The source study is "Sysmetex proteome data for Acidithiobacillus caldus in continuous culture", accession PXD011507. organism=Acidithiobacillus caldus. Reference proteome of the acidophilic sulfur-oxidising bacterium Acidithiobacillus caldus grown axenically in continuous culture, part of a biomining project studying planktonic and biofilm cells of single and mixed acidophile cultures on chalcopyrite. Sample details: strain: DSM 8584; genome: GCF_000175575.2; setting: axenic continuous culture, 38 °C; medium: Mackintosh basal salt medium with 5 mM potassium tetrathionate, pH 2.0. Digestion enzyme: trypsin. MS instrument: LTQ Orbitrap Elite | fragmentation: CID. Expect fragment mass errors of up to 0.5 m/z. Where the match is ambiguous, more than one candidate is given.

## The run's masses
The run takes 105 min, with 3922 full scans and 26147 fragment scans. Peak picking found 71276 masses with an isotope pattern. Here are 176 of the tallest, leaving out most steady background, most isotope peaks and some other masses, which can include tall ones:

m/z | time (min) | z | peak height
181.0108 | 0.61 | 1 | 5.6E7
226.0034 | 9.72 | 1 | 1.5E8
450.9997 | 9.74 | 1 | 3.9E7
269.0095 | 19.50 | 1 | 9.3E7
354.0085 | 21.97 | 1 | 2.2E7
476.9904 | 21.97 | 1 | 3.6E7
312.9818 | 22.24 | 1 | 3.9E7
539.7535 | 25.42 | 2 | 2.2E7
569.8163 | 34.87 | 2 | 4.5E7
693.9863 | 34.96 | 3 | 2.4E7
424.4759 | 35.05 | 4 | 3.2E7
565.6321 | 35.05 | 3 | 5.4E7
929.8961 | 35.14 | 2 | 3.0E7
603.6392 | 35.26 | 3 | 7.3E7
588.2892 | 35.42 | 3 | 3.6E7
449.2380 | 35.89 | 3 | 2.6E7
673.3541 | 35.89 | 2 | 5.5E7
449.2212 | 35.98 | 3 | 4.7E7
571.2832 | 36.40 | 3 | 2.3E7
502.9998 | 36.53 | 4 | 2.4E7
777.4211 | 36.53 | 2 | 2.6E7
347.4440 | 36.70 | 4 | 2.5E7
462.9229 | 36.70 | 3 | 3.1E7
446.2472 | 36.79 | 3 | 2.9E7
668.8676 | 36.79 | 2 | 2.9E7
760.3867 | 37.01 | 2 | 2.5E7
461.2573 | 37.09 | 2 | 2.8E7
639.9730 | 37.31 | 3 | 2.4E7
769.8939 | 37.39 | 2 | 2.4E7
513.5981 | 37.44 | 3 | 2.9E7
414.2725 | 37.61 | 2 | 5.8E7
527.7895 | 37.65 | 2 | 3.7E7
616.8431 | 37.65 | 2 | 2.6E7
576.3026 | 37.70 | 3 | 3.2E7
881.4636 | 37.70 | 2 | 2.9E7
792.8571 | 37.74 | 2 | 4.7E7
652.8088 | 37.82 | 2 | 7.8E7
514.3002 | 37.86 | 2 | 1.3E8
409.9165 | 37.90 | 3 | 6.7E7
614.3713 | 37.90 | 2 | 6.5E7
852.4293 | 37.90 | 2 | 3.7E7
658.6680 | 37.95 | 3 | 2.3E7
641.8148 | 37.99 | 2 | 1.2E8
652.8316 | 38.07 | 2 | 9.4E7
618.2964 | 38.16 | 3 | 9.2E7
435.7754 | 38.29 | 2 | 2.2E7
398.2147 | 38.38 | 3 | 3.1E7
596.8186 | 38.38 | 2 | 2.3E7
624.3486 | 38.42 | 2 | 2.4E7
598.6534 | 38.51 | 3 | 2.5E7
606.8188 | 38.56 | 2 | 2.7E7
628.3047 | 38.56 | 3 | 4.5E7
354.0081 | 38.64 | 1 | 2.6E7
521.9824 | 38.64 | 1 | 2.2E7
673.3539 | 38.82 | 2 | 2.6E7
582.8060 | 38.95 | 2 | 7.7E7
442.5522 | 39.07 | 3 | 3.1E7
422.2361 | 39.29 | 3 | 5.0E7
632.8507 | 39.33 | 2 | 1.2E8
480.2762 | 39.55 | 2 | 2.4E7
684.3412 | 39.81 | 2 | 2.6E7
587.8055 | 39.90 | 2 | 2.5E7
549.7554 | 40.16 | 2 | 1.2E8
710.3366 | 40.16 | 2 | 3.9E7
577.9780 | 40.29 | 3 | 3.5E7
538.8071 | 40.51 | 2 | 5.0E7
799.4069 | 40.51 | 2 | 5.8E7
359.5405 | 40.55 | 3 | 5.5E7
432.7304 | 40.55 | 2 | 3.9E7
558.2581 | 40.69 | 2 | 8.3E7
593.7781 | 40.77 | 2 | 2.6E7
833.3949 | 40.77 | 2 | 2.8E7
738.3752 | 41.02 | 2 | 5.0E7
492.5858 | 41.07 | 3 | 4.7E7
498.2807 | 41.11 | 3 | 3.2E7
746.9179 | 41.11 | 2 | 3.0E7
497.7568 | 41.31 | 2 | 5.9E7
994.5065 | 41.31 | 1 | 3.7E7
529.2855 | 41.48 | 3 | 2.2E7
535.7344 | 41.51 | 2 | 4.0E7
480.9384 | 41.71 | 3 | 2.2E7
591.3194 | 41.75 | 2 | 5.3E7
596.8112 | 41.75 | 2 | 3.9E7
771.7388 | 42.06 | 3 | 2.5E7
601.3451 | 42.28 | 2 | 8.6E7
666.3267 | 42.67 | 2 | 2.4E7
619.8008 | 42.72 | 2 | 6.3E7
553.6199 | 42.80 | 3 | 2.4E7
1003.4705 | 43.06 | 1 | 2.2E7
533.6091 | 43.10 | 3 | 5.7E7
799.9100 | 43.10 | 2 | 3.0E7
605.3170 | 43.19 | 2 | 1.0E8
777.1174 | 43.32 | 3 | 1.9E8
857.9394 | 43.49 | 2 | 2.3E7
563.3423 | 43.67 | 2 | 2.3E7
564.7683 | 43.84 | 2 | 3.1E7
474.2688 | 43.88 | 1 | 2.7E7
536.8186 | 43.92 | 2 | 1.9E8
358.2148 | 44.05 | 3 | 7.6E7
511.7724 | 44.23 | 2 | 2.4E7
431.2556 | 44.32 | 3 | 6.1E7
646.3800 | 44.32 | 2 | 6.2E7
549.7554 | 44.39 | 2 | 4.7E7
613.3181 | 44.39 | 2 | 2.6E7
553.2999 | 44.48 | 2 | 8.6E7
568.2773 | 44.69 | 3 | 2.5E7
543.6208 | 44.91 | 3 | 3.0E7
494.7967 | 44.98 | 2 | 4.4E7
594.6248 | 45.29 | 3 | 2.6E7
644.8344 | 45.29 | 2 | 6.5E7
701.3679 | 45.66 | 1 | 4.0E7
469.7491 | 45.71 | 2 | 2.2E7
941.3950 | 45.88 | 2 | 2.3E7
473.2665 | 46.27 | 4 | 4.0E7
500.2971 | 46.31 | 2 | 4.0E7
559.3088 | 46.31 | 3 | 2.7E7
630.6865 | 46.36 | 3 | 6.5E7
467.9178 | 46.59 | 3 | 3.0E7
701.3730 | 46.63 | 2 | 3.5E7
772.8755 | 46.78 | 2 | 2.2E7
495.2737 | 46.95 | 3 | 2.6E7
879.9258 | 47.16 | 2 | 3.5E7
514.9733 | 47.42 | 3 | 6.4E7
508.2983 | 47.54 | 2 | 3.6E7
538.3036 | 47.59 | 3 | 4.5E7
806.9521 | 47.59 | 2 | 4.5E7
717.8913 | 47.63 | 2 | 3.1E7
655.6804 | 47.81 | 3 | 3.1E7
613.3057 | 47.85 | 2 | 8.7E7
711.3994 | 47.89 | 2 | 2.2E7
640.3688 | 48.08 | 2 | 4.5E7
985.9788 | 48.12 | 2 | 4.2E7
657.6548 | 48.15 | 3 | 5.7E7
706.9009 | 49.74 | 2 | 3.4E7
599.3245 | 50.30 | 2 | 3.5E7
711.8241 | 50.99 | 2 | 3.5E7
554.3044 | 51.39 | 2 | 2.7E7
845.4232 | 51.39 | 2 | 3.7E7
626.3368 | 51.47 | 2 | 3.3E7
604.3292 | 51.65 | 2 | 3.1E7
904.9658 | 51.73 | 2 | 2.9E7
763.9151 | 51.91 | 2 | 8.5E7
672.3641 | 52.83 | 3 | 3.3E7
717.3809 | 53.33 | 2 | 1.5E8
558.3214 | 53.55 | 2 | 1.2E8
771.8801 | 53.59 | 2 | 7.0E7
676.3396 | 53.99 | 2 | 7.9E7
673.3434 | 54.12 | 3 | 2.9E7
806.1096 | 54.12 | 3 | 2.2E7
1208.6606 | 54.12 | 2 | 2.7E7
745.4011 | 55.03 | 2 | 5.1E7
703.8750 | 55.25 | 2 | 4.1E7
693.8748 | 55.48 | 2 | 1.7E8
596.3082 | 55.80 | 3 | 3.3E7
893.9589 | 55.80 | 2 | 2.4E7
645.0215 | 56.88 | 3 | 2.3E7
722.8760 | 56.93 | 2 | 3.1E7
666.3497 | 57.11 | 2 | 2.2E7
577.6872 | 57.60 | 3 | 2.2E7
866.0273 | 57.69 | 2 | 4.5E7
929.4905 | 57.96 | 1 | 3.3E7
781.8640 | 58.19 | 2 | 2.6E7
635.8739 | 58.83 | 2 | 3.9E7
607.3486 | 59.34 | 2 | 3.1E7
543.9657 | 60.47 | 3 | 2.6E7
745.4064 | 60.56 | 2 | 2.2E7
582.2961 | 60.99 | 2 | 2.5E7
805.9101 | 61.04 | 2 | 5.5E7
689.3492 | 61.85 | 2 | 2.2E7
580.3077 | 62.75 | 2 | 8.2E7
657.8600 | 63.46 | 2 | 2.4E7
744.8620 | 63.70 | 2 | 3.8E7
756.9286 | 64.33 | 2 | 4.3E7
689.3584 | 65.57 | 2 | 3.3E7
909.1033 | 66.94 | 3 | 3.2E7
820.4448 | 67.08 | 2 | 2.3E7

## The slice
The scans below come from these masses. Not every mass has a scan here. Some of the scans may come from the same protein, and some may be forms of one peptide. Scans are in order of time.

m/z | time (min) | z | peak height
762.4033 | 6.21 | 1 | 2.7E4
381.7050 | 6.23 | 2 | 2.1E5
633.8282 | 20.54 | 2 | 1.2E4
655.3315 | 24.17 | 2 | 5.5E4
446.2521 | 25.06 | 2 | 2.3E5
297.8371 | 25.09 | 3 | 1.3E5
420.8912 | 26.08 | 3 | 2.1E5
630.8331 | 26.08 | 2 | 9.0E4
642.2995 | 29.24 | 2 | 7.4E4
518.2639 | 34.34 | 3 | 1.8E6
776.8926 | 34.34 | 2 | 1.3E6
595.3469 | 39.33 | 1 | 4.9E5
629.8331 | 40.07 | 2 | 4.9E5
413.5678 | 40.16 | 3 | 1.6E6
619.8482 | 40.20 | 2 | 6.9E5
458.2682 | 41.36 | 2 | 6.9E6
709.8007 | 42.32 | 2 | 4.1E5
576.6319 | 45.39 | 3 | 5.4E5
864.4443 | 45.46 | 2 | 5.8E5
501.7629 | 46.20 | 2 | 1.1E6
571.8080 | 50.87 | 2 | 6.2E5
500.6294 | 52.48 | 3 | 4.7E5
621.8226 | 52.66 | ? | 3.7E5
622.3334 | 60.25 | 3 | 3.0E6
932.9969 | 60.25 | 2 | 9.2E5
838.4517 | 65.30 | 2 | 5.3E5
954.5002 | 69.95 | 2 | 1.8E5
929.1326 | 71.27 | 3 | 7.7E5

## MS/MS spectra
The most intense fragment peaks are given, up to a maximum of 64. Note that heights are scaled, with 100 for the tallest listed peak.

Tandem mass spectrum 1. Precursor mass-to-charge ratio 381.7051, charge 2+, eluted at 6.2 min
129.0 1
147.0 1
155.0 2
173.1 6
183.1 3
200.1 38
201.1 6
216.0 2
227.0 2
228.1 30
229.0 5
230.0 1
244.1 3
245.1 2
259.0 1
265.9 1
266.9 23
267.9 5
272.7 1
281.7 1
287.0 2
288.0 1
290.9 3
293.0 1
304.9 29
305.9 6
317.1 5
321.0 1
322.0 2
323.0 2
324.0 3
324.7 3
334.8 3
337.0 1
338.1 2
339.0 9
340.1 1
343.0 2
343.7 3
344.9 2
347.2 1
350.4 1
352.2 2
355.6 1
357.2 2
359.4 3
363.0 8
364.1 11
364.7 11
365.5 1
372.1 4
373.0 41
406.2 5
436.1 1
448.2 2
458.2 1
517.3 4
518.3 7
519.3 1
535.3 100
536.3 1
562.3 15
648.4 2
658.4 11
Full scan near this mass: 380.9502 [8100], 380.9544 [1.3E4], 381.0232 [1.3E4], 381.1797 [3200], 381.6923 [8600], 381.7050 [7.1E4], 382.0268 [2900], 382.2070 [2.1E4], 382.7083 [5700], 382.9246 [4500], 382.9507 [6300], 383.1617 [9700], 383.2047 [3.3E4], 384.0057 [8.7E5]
Fragment matches: 304.9 = y3+, 406.2 = y4+, 535.3 = y5+, 228.1 = b2+, 517.3 = y5-H2O+, 518.3 = y5-NH3+, 339.0 = b3-H2O+, 200.1 = a2+, 373.0 = p-H2O++, 519.3 = y5-NH3+ isotope, 536.3 = y5+ isotope
Sequence: NIETGTK (prob. 95%)
From: Elongation factor P (efp, A0A1E7YMT0)

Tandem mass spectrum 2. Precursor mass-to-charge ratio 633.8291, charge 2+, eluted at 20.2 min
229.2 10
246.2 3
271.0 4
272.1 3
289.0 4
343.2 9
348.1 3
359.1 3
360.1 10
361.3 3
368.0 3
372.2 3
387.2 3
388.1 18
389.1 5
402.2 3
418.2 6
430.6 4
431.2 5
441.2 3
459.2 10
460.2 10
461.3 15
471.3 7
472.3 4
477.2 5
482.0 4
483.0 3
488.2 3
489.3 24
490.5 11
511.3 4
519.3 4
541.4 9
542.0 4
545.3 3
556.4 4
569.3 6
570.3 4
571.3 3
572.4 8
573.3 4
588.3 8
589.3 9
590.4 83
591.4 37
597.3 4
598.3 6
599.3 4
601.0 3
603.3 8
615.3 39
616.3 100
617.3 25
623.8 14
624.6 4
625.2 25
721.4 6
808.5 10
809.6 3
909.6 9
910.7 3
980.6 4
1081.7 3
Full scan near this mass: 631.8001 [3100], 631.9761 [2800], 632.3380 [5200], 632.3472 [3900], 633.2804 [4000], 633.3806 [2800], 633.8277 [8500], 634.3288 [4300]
Fragment matches: 246.2 = y2+, 343.2 = y3+, 471.3 = y4+, 721.4 = y6+, 808.5 = y7+, 909.6 = y8+, 980.6 = y9+, 1081.7 = y10+, 541.4 = y10++, 459.2 = b5+, 229.2 = y2-NH3+, 441.2 = b5-H2O+, 615.3 = b7-H2O+, 431.2 = a5+, 616.3 = y5-H2O+ or b7-NH3+, 809.6 = y7+ isotope, 910.7 = y8+ isotope
Sequence: GQTATSSYKPAR (prob. 99%)
From: Elongation factor P (efp, A0A1E7YMT0)

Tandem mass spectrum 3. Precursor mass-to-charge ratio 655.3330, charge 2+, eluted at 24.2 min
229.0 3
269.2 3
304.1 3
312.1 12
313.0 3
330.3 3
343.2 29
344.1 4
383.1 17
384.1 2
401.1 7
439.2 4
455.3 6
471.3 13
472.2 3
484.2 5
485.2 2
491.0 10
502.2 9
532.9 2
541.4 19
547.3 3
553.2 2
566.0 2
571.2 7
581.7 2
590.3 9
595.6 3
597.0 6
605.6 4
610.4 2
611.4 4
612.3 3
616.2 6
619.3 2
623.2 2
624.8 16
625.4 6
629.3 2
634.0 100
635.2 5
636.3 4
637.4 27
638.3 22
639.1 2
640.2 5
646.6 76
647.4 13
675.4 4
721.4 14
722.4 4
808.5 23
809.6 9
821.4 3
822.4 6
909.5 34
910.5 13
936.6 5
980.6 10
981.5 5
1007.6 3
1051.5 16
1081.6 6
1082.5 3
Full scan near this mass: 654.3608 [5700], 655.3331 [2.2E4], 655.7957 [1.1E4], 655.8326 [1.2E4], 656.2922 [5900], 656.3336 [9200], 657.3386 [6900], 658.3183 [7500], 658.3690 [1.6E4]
Compared with scan 2, this peptide measures about 43.01 Da heavier. The peaks in common include that scan's y3+, y4+, y6+, y7+, y8+, y9+, y10+ and y10++. Shifted by that mass: scan 2's b5+ to 502.2.
Fragment matches: 343.2 = y3+, 471.3 = y4+, 721.4 = y6+, 808.5 = y7+, 909.5 = y8+, 455.3 = y8++, 980.6 = y9+, 491.0 = y9++, 1081.6 = y10+, 541.4 = y10++, 401.1 = b4+, 502.2 = b5+, 312.1 = b3-H2O+, 383.1 = b4-H2O+, 484.2 = b5-H2O+, 571.2 = b6-H2O+, 822.4 = b8-NH3+, 646.6 = p-H2O++, 472.2 = y4+ isotope, 722.4 = y6+ isotope, 809.6 = y7+ isotope, 910.5 = y8+ isotope, 981.5 = y9+ isotope, 1082.5 = y10+ isotope
Sequence: (+43.01)-GQTATSSYKPAR (prob. 85%)
From: Elongation factor P (efp, A0A1E7YMT0)

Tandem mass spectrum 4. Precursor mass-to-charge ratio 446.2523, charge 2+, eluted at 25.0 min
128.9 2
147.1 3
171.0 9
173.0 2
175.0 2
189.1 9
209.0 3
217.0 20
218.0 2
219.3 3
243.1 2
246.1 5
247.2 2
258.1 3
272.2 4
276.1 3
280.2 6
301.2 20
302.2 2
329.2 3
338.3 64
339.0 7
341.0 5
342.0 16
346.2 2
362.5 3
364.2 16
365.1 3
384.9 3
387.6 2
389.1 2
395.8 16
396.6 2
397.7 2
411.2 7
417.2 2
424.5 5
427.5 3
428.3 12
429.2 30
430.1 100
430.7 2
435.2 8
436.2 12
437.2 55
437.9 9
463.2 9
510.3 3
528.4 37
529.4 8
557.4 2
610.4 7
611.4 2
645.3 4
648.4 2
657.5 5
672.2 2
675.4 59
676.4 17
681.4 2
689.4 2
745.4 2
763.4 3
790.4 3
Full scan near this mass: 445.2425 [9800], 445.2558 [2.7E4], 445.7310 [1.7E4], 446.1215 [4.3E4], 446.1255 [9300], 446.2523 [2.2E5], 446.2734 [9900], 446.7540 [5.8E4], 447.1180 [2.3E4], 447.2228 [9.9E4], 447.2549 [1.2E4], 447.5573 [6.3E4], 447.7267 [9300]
Fragment matches: 147.1 = y1+, 301.2 = y3+, 429.2 = y4+, 528.4 = y5+, 675.4 = y6+, 338.3 = y6++, 790.4 = y7+, 395.8 = y7++, 217.0 = b2+, 364.2 = b3+, 463.2 = b4+, 745.4 = b7+, 411.2 = y4-H2O+, 510.3 = y5-H2O+, 657.5 = y6-H2O+, 346.2 = b3-H2O+, 189.1 = a2+, 435.2 = a4+, 437.2 = p-H2O++, 365.1 = b3+ isotope, 529.4 = y5+ isotope, 676.4 = y6+ isotope
Sequence: TDFVKPGK (prob. 99%)
From: Elongation factor P (efp, A0A1E7YMT0)

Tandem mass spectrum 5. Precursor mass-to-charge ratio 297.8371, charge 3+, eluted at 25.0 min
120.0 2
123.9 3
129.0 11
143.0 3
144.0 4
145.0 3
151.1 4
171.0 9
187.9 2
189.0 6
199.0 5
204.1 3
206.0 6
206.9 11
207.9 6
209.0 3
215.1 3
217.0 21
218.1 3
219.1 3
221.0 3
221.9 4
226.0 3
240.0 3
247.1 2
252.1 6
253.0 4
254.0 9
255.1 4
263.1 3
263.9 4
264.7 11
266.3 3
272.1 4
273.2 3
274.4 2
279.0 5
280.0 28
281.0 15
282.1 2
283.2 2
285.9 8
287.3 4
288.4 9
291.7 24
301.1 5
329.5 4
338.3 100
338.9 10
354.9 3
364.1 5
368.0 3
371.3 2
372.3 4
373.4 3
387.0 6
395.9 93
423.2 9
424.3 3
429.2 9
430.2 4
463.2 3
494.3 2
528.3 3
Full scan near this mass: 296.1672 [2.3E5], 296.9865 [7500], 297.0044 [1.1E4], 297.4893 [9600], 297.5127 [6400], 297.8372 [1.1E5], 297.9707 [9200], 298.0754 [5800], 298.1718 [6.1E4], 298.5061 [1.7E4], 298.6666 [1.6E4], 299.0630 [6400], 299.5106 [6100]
The same neutral mass as scan 4, at another charge and at about the same time. The peaks in common include that scan's b2+, b4+, y3+, y4+, y5+, y6++ and y7++.
Fragment matches: 204.1 = y2+, 301.1 = y3+, 429.2 = y4+, 528.3 = y5+, 264.7 = y5++, 338.3 = y6++, 395.9 = y7++, 217.0 = b2+, 463.2 = b4+, 129.0 = y1-H2O+, 120.0 = F immonium
Sequence: TDFVKPGK (prob. 99%)
From: Elongation factor P (efp, A0A1E7YMT0)

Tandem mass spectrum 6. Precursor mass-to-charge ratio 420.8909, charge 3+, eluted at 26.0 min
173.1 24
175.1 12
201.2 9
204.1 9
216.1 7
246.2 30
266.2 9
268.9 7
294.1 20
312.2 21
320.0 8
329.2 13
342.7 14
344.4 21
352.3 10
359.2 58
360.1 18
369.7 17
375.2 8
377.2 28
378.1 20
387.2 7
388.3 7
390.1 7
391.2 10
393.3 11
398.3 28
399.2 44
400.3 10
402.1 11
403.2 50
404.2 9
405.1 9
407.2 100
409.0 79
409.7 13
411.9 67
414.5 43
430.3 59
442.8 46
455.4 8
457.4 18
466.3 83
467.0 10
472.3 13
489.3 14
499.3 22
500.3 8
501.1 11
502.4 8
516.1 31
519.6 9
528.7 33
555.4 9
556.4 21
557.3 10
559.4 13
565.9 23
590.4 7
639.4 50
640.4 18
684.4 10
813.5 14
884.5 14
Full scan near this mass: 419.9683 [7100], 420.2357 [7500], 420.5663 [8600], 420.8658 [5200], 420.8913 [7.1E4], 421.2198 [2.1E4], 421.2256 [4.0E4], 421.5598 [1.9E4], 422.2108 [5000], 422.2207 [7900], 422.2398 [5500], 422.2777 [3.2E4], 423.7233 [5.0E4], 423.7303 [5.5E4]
Fragment matches: 175.1 = y1+, 246.2 = y2+, 359.2 = y3+, 430.3 = y4+, 216.1 = y4++, 559.4 = y5+, 466.3 = y8++, 516.1 = y9++, 312.2 = b3-H2O+, 399.2 = b4-H2O+, 407.2 = b7-H2O++, 442.8 = b8-H2O++, 360.1 = y3+ isotope, 400.3 = b4-H2O+ isotope
Sequence: ETVSREEAIAR (prob. 99%)
From: Threonine--tRNA ligase (thrS, A0A1E7YRR0)

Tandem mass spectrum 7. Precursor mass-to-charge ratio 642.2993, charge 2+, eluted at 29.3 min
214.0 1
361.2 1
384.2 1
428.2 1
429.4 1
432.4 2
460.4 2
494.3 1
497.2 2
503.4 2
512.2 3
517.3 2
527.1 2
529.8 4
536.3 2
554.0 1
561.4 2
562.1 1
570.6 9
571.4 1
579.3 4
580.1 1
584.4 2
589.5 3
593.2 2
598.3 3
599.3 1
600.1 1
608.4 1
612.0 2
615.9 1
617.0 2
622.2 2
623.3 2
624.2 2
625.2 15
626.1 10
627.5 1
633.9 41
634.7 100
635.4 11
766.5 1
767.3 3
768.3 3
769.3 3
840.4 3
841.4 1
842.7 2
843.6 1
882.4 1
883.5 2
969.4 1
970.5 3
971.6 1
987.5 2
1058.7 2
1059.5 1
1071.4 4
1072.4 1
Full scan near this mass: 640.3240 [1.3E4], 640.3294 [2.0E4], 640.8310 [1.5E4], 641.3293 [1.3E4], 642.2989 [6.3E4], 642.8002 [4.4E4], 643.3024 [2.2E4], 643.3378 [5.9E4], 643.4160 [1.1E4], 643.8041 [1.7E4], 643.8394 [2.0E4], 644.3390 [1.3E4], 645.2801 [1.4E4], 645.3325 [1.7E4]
Fragment matches: 460.4 = y4+, 623.3 = y5+, 767.3 = y7+
Sequence: VNTSDGSYVDRA (prob. 99%)
From: Elongation factor P (efp, A0A1E7YMT0)

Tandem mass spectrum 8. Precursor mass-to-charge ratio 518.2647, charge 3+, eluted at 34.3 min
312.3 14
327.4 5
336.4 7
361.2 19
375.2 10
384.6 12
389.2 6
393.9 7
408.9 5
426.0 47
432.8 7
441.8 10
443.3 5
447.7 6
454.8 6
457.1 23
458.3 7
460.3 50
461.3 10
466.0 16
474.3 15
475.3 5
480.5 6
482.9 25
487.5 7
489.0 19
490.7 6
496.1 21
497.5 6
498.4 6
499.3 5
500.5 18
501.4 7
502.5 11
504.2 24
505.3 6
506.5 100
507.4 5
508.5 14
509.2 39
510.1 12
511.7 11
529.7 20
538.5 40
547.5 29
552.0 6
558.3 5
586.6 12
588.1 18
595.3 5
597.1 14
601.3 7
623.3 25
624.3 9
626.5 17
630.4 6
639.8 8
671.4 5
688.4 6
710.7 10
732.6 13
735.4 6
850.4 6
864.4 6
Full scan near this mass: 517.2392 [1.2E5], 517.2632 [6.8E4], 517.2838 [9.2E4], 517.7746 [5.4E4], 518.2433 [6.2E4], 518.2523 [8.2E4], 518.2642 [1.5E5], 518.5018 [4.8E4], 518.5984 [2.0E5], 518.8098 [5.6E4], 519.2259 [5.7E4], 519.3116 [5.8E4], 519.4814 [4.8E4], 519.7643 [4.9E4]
Fragment matches: 361.2 = y3+, 460.3 = y4+, 623.3 = y5+, 312.3 = y5++, 441.8 = y8++, 671.4 = b6+, 393.9 = b7++, 466.0 = b9++, 547.5 = b10++, 597.1 = b11++, 732.6 = b13++, 538.5 = b10-H2O++, 384.6 = y7++ or b7-H2O++, 461.3 = y4+ isotope, 624.3 = y5+ isotope
Sequence: IRVNTSDGSYVDRA (prob. 99%)
From: Elongation factor P (efp, A0A1E7YMT0)

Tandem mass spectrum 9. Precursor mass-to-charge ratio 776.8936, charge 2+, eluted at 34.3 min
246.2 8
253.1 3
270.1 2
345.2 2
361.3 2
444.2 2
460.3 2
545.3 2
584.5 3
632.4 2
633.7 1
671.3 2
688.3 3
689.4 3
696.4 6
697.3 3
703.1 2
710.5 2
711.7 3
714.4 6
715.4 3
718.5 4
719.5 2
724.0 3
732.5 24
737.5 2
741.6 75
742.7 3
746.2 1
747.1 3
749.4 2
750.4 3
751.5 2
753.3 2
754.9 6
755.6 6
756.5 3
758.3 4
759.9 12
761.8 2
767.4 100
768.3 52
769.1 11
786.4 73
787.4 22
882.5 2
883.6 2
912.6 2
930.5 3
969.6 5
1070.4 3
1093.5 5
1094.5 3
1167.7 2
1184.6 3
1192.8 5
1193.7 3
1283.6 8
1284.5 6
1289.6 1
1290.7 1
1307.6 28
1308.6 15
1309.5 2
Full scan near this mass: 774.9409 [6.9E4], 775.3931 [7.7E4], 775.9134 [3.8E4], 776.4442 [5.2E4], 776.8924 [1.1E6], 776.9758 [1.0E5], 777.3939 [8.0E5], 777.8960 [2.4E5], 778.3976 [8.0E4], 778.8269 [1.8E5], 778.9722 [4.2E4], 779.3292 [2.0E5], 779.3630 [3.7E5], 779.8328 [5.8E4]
Fragment matches: 246.2 = y2+, 460.3 = y4+, 767.4 = y7+, 882.5 = y8+, 969.6 = y9+, 1070.4 = y10+, 1184.6 = y11+, 1283.6 = y12+, 270.1 = b2+, 584.5 = b5+, 786.4 = b7+, 930.5 = b9+, 1093.5 = b10+, 1192.8 = b11+, 1307.6 = b12+, 732.5 = b13++, 750.4 = y7-NH3+, 253.1 = b2-NH3+, 912.6 = b9-H2O+, 787.4 = b7+ isotope, 1094.5 = b10+ isotope, 1193.7 = b11+ isotope, 1284.5 = y12+ isotope, 1308.6 = b12+ isotope
Sequence: IRVNTSDGSYVDRA (prob. 99%)
From: Elongation factor P (efp, A0A1E7YMT0)

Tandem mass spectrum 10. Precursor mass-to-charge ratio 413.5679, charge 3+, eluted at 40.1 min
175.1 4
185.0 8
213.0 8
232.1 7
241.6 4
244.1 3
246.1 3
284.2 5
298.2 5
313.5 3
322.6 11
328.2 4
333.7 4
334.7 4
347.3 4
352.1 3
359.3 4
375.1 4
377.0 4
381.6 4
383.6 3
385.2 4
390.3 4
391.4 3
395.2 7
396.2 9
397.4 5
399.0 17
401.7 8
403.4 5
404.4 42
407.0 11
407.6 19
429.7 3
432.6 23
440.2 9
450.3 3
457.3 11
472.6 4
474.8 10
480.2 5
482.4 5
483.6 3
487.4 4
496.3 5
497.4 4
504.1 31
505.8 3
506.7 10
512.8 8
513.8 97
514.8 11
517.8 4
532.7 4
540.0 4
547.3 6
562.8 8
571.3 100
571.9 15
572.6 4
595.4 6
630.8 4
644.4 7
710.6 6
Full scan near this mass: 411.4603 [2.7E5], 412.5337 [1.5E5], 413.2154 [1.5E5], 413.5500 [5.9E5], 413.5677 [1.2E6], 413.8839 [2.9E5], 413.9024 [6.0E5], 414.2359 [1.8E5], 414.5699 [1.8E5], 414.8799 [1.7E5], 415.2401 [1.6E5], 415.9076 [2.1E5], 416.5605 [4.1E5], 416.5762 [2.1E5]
Fragment matches: 547.3 = y5+, 644.4 = y6+, 322.6 = y6++, 457.3 = y8++, 513.8 = y9++, 571.3 = y10++, 213.0 = b2+, 482.4 = b4+, 595.4 = b5+, 404.4 = b7++, 432.6 = b8++ or y4+, 407.6 = p-H2O+++
Sequence: PDIRLPDGTVR (prob. 99%)
From: Threonine--tRNA ligase (thrS, A0A1E7YRR0)

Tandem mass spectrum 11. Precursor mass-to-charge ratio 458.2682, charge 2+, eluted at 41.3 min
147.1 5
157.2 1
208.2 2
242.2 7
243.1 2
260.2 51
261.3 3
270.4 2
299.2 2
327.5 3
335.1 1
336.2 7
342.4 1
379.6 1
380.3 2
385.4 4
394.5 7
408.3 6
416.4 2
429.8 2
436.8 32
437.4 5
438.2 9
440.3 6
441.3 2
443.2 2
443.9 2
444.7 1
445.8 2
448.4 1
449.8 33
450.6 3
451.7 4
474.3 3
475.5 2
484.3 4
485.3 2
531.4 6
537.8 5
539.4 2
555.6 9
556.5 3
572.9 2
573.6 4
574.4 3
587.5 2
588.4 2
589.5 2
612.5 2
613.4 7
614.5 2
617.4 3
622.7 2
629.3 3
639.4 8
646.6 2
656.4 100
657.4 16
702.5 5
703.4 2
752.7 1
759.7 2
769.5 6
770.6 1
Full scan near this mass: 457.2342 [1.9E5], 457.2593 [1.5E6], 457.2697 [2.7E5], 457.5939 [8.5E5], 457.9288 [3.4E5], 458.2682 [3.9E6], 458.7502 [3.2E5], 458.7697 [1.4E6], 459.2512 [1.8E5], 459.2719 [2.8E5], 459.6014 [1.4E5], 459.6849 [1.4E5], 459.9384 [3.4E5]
Fragment matches: 147.1 = y1+, 260.2 = y2+, 474.3 = y4+, 656.4 = b6+, 769.5 = b7+, 629.3 = y6-NH3+, 639.4 = b6-NH3+, 657.4 = b6+ isotope, 770.6 = b7+ isotope
Sequence: RLGDDVLK (prob. 98%)
From: Type I-E CRISPR-associated protein Cas7/Cse4/CasC (BAE27_08175, A0A1E7YMR8)

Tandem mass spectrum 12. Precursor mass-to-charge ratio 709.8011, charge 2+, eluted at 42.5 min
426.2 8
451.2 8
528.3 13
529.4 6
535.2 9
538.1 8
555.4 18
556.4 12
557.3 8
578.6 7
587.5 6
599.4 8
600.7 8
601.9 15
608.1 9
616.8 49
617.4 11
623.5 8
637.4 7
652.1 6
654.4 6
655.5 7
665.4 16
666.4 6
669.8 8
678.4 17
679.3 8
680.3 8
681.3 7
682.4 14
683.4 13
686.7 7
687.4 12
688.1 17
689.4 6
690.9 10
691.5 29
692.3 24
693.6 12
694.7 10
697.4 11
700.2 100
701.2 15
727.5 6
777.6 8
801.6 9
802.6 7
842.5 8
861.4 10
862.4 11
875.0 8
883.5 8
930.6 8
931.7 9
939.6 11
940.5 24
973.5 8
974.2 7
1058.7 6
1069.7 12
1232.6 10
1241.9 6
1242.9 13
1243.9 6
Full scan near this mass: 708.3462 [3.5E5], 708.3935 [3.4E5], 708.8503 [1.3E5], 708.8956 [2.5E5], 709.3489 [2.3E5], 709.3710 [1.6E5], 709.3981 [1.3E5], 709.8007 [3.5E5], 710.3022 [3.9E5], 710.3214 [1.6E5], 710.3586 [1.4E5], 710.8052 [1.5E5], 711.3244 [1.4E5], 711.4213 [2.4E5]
Fragment matches: 678.4 = y6+, 777.6 = y7+, 940.5 = y8+, 1069.7 = y9+, 451.2 = a4+, 679.3 = y6+ isotope
Sequence: FAMEYVDEDGSR (prob. 90%)
From: Threonine--tRNA ligase (thrS, A0A1E7YRR0)

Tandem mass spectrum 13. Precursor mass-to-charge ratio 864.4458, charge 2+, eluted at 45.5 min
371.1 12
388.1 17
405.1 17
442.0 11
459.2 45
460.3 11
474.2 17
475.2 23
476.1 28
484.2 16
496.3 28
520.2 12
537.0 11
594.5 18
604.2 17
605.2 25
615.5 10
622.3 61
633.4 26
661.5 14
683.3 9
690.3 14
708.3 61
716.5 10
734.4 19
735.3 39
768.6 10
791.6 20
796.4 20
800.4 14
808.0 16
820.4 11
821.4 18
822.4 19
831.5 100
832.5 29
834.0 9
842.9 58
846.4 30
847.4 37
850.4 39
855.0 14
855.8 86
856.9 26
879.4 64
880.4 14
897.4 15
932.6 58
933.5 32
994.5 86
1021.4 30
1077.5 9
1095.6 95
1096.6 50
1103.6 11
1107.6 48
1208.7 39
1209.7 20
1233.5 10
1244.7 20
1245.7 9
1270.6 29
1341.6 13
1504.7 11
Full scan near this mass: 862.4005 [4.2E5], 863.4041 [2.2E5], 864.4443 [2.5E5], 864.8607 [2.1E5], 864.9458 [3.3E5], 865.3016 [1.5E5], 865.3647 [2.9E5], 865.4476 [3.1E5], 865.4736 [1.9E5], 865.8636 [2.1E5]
Fragment matches: 484.2 = y4+, 734.4 = y6+, 831.5 = y7+, 932.6 = y8+, 1095.6 = y9+, 1208.7 = y10+, 661.5 = y11++, 520.2 = b5+, 633.4 = b6+, 796.4 = b7+, 897.4 = b8+, 994.5 = b9+, 1244.7 = b11+, 791.6 = b14++, 879.4 = b8-H2O+, 1103.6 = a10+, 855.8 = p-H2O++, 832.5 = y7+ isotope, 880.4 = b8-H2O+ isotope, 933.5 = y8+ isotope, 1096.6 = y9+ isotope, 1209.7 = y10+ isotope, 1245.7 = b11+ isotope
Sequence: GGYELLYTPHIAHEK (prob. 99%)
From: Threonine--tRNA ligase (thrS, A0A1E7YRR0)

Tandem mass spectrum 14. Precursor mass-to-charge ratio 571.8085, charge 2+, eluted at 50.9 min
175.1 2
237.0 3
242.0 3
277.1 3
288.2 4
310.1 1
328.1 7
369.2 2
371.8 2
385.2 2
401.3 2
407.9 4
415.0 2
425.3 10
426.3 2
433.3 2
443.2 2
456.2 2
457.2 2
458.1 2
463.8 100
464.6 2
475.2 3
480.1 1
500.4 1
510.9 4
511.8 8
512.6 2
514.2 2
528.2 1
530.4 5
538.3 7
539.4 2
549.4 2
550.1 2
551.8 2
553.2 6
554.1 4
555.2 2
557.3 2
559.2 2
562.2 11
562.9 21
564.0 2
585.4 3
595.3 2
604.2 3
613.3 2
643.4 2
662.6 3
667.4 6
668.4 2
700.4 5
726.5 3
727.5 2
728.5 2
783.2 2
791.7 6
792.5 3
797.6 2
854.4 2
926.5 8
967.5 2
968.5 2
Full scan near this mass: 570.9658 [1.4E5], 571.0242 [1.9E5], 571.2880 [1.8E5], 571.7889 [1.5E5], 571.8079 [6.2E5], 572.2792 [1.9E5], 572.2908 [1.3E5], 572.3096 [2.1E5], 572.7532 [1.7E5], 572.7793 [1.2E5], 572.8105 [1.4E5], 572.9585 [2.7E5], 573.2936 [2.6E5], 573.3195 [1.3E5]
Fragment matches: 175.1 = y1+, 288.2 = y2+, 530.4 = y4+, 643.4 = y5+, 700.4 = y6+, 926.5 = y8+, 463.8 = y8++, 613.3 = b6+, 968.5 = b9+, 425.3 = b4-H2O+, 562.9 = p-H2O++, 426.3 = b4-H2O+ isotope
Sequence: DTPEGLEILR (prob. 99%)
From: Threonine--tRNA ligase (thrS, A0A1E7YRR0)

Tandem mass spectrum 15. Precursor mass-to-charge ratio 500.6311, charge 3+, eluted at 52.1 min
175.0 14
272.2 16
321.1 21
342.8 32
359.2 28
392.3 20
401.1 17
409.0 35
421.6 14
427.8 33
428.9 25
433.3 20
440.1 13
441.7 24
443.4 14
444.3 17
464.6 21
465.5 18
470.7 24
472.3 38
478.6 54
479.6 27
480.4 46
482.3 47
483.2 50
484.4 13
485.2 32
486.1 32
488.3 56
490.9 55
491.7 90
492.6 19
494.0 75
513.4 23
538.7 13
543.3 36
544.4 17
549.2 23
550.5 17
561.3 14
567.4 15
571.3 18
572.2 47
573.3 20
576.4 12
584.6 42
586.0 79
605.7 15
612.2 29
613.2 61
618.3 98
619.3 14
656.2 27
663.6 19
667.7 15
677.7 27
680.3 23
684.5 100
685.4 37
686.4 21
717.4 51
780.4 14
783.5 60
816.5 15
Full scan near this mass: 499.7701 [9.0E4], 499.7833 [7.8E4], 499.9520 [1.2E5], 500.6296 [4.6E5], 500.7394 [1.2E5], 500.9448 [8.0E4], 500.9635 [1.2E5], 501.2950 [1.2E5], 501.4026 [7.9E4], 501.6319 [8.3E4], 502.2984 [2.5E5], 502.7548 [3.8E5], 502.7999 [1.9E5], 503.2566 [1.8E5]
Fragment matches: 561.3 = y4+, 618.3 = y5+, 717.4 = y6+, 359.2 = y6++, 816.5 = y7+, 444.3 = y8++, 684.5 = b6+, 342.8 = b6++, 783.5 = b7+, 392.3 = b7++, 482.3 = b4-H2O+, 409.0 = y7++ or b11+++, 613.2 = b11++ or b5+, 619.3 = y5+ isotope, 685.4 = b6+ isotope
Sequence: RVPFLAVVGEREK (prob. 98%)
From: Threonine--tRNA ligase (thrS, A0A1E7YRR0)

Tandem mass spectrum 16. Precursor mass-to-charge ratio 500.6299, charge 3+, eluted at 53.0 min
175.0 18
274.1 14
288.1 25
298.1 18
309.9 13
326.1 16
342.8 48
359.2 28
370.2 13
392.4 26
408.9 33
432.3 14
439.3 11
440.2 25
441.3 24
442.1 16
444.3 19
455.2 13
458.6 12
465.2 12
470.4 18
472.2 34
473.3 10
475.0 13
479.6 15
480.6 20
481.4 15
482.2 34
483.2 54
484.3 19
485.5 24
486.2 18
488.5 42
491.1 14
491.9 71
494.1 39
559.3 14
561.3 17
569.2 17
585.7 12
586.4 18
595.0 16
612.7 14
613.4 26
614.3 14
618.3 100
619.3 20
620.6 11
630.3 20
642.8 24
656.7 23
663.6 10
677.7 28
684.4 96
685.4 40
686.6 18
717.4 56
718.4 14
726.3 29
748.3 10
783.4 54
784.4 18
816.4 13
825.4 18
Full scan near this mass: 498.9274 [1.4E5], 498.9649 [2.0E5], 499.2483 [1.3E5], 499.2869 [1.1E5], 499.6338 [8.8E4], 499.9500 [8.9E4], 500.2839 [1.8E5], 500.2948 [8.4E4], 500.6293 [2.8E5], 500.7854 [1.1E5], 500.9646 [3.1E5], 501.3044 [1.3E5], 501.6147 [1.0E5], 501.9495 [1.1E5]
Same precursor as scan 15. Shared peaks include that scan's b7+, b7++, y4+, y5+, y6+, y6++, y7+ and y8++.
Fragment matches: 432.3 = y3+, 561.3 = y4+, 618.3 = y5+, 717.4 = y6+, 359.2 = y6++, 816.4 = y7+, 408.9 = y7++, 444.3 = y8++, 613.4 = b5+, 684.4 = b6+, 342.8 = b6++, 783.4 = b7+, 392.4 = b7++, 470.4 = b9++, 482.2 = b4-H2O+, 483.2 = b4-NH3+, 484.3 = b4-NH3+ isotope, 619.3 = y5+ isotope, 685.4 = b6+ isotope, 718.4 = y6+ isotope, 784.4 = b7+ isotope
Sequence: RVPFLAVVGEREK (prob. 99%)
From: Threonine--tRNA ligase (thrS, A0A1E7YRR0)

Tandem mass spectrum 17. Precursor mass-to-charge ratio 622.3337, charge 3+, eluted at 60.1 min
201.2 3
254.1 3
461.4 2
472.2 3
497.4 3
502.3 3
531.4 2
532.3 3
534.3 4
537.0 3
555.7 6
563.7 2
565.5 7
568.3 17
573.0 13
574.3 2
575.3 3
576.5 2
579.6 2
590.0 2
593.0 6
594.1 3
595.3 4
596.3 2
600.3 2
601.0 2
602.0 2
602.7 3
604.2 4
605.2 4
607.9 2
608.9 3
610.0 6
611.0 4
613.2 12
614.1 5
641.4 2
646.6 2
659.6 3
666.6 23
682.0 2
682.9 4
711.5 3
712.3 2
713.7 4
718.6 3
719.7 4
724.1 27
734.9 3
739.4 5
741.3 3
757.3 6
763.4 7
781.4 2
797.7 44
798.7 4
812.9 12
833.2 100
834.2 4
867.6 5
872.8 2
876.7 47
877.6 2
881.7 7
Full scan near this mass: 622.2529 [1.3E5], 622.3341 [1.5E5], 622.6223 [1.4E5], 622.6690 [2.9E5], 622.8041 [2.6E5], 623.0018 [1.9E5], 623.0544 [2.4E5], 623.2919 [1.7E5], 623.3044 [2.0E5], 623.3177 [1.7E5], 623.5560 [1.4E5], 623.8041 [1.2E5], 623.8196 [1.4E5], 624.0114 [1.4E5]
Fragment matches: 568.3 = y4+, 666.6 = y11++, 724.1 = y12++, 797.7 = y13++, 833.2 = y14++, 876.7 = y15++, 201.2 = b2+, 534.3 = b5+
Sequence: ISAFDIRPGNILEYEK (prob. 99%)
From: Elongation factor P (efp, A0A1E7YMT0)

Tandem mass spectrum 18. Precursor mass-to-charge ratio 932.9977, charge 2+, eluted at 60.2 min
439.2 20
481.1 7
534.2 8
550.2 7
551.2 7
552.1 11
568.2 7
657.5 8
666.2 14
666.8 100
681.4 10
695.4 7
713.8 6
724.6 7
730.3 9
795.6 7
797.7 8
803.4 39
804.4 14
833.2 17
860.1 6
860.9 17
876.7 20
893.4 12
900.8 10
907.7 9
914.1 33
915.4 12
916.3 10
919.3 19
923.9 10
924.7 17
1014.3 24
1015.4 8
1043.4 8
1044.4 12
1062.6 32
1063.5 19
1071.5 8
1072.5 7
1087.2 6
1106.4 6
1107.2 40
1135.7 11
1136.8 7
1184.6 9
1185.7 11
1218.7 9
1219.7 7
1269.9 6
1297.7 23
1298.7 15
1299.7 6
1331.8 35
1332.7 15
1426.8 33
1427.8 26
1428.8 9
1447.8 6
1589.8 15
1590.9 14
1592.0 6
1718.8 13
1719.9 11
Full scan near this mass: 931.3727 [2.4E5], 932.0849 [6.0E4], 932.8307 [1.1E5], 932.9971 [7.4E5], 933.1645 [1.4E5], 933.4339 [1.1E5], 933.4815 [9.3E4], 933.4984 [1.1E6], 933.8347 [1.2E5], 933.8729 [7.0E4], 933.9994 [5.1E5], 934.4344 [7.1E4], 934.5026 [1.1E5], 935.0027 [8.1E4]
Same neutral mass as scan 17, at another charge and at about the same time. The peaks in common include that scan's b5+, y4+, y11++, y13++, y14++ and y15++.
Fragment matches: 439.2 = y3+, 568.2 = y4+, 681.4 = y5+, 1062.6 = y9+, 1218.7 = y10+, 1331.8 = y11+, 666.8 = y11++, 797.7 = y13++, 833.2 = y14++, 876.7 = y15++, 534.2 = b5+, 803.4 = b7+, 1071.5 = b10+, 1184.6 = b11+, 1297.7 = b12+, 1426.8 = b13+, 1589.8 = b14+, 795.6 = b14++, 1718.8 = b15+, 860.1 = b15++, 550.2 = y4-H2O+, 551.2 = y4-NH3+, 657.5 = y11-H2O++, 923.9 = p-H2O++, 804.4 = b7+ isotope, 1063.5 = y9+ isotope, 1072.5 = b10+ isotope, 1219.7 = y10+ isotope, 1298.7 = b12+ isotope, 1332.7 = y11+ isotope, 1427.8 = b13+ isotope, 1590.9 = b14+ isotope, 1719.9 = b15+ isotope
Sequence: ISAFDIRPGNILEYEK (prob. 99%)
From: Elongation factor P (efp, A0A1E7YMT0)

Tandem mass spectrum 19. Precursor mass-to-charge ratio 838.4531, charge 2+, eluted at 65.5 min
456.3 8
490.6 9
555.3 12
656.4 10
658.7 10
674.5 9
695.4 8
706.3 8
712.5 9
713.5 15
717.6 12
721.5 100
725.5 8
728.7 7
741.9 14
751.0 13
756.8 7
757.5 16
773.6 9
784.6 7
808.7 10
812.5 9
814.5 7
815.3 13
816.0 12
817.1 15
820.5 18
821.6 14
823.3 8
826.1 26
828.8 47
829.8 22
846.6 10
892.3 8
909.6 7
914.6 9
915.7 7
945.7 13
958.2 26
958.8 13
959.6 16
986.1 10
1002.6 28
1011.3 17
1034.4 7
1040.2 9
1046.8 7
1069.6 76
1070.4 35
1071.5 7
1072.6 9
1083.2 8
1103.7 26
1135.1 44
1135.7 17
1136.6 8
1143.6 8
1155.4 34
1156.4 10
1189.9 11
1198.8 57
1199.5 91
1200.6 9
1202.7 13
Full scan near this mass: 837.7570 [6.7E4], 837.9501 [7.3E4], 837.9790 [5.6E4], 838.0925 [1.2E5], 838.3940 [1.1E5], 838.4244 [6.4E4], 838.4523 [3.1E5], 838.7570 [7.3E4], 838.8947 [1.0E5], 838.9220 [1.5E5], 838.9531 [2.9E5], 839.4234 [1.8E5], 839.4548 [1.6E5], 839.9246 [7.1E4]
Fragment matches: 717.6 = y7+, 846.6 = y8+, 945.7 = y9+, 1002.6 = y10+, 1103.7 = y11+, 1202.7 = y12+, 721.5 = y15++, 674.5 = b7+, 959.6 = b10+, 1072.6 = b11+, 1143.6 = b12+, 456.3 = b5-H2O+, 555.3 = b6-H2O+, 656.4 = b7-H2O+, 713.5 = b8-H2O+, 812.5 = b9-H2O+
Sequence: SFPAAVTGVELAESIGK (prob. 99%)
From: Threonine--tRNA ligase (thrS, A0A1E7YRR0)

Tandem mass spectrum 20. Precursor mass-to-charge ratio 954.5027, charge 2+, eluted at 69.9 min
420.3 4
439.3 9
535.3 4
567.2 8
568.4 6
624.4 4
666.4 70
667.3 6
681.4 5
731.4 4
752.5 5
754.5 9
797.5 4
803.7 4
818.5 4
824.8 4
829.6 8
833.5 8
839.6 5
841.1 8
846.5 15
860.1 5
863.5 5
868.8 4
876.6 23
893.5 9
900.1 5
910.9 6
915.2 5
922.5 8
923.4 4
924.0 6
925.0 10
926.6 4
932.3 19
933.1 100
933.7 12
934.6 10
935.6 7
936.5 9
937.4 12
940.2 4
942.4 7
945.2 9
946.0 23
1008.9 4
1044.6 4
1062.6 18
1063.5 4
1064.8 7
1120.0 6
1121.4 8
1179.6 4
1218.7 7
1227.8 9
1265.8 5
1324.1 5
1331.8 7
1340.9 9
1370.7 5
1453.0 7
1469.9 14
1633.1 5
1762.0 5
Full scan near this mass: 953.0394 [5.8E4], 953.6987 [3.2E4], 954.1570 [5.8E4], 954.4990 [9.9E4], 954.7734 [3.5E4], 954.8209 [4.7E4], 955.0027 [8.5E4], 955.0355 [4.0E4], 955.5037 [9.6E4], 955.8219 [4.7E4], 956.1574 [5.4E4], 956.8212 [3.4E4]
Compared with scan 18, this peptide measures about 43.01 Da heavier. The peaks in common include that scan's y3+, y5+, y9+, y10+, y11+, y11++, y13++ and y15++. Moved by the same mass: that scan's b7+ to 846.5, b11+ to 1227.8, b12+ to 1340.9, b13+ to 1469.9, b15+ to 1762.0.
Fragment matches: 439.3 = y3+, 681.4 = y5+, 1062.6 = y9+, 1218.7 = y10+, 1331.8 = y11+, 666.4 = y11++, 797.5 = y13++, 876.6 = y15++, 846.5 = b7+, 1227.8 = b11+, 1340.9 = b12+, 1469.9 = b13+, 1762.0 = b15+, 1044.6 = y9-H2O+, 829.6 = b7-NH3+, 926.6 = b8-NH3+, 1453.0 = b13-NH3+, 818.5 = a7+, 1063.5 = y9+ isotope
Sequence: (+43.01)-ISAFDIRPGNILEYEK (prob. 90%)
From: Elongation factor P (efp, A0A1E7YMT0)

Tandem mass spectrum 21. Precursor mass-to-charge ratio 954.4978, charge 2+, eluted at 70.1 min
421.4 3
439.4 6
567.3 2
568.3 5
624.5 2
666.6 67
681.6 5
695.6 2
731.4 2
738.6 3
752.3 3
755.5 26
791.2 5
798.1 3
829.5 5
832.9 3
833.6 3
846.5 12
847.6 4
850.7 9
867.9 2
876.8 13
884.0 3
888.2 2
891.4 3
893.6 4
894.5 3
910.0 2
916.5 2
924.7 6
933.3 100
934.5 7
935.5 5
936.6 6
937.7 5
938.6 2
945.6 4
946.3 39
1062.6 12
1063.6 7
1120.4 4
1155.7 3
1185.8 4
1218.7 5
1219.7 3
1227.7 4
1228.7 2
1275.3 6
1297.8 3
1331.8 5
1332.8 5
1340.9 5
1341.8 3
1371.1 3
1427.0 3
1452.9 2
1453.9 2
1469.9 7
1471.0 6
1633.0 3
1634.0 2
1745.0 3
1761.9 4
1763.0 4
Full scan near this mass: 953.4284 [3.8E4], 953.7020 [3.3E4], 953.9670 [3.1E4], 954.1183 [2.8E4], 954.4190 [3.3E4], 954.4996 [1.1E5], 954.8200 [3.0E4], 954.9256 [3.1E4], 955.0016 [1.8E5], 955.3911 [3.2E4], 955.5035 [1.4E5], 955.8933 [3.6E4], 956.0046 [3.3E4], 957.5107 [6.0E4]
The same precursor as scan 20 and at about the same time. The peaks in common include scan 20's b13+, b15+, y3+, y9+, y10+, y11+, y11++ and y15++.
Fragment matches: 439.4 = y3+, 568.3 = y4+, 1062.6 = y9+, 1218.7 = y10+, 1331.8 = y11+, 666.6 = y11++, 876.8 = y15++, 846.5 = b7+, 1227.7 = b11+, 1340.9 = b12+, 1469.9 = b13+, 1633.0 = b14+, 1761.9 = b15+, 421.4 = y3-H2O+, 829.5 = b7-NH3+, 1452.9 = b13-NH3+, 1745.0 = b15-NH3+, 945.6 = p-H2O++, 847.6 = b7+ isotope, 1063.6 = y9+ isotope, 1219.7 = y10+ isotope, 1228.7 = b11+ isotope, 1332.8 = y11+ isotope, 1341.8 = b12+ isotope, 1453.9 = b13-NH3+ isotope, 1471.0 = b13+ isotope, 1634.0 = b14+ isotope, 1763.0 = b15+ isotope
Sequence: (+43.01)-ISAFDIRPGNILEYEK (prob. 90%)
From: Elongation factor P (efp, A0A1E7YMT0)

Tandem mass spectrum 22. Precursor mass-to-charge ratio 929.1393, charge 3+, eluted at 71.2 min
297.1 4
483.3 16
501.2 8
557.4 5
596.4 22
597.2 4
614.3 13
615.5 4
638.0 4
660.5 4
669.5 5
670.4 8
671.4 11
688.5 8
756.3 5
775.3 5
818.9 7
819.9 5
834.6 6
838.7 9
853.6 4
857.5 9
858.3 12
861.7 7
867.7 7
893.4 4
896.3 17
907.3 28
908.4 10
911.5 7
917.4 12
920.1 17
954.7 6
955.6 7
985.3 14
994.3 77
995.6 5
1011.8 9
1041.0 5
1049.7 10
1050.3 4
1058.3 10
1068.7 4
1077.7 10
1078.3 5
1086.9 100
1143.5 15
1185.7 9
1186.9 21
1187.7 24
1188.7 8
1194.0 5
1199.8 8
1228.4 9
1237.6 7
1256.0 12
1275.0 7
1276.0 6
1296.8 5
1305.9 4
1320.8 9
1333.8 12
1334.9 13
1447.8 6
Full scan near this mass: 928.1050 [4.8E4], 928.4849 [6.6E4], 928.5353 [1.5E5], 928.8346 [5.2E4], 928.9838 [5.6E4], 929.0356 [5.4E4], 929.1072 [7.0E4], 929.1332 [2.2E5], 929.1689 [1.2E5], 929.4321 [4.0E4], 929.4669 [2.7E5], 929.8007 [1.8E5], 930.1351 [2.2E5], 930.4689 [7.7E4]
Fragment matches: none made
Sequence: no confident match

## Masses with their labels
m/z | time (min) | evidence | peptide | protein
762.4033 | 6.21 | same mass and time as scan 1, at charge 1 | NIETGTK | efp
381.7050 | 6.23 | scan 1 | NIETGTK | efp
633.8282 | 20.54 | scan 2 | GQTATSSYKPAR | efp
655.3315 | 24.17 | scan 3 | (+43.01)-GQTATSSYKPAR | efp
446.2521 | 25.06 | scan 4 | TDFVKPGK | efp
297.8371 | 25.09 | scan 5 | TDFVKPGK | efp
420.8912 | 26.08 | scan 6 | ETVSREEAIAR | thrS
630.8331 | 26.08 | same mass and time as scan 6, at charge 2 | ETVSREEAIAR | thrS
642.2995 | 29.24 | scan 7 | VNTSDGSYVDRA | efp
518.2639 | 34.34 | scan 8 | IRVNTSDGSYVDRA | efp
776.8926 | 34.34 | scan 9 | IRVNTSDGSYVDRA | efp
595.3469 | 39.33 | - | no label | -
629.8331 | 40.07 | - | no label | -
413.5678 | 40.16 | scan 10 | PDIRLPDGTVR | thrS
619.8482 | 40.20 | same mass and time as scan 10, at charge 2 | PDIRLPDGTVR | thrS
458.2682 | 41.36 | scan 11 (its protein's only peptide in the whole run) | RLGDDVLK | Type I-E CRISPR-associated protein Cas7/Cse4/CasC (A0A1E7YMR8) (rests on one peptide)
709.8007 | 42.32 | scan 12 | FAMEYVDEDGSR | thrS
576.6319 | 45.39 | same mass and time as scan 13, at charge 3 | GGYELLYTPHIAHEK | thrS
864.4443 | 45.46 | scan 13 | GGYELLYTPHIAHEK | thrS
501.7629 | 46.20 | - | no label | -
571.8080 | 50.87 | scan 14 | DTPEGLEILR | thrS
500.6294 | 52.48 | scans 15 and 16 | RVPFLAVVGEREK | thrS
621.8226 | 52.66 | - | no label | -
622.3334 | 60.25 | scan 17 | ISAFDIRPGNILEYEK | efp
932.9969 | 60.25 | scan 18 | ISAFDIRPGNILEYEK | efp
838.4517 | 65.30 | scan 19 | SFPAAVTGVELAESIGK | thrS
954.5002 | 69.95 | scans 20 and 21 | (+43.01)-ISAFDIRPGNILEYEK | efp
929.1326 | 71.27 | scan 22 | no label | -

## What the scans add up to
- Scans 1, 2, 3, 4, 5, 7, 8, 9, 17, 18, 20 and 21: 6 peptides of Elongation factor P (efp, A0A1E7YMT0). These scans cover residues 3-18, 26-33, 44-50, 143-154 and 173-186 of its 186 residues.
- Scans 6, 10, 12, 13, 14, 15, 16 and 19: 7 peptides of Threonine--tRNA ligase (thrS, A0A1E7YRR0). These scans cover residues 2-29, 63-72, 137-147, 288-302, 494-505 and 590-602 of its 644 residues.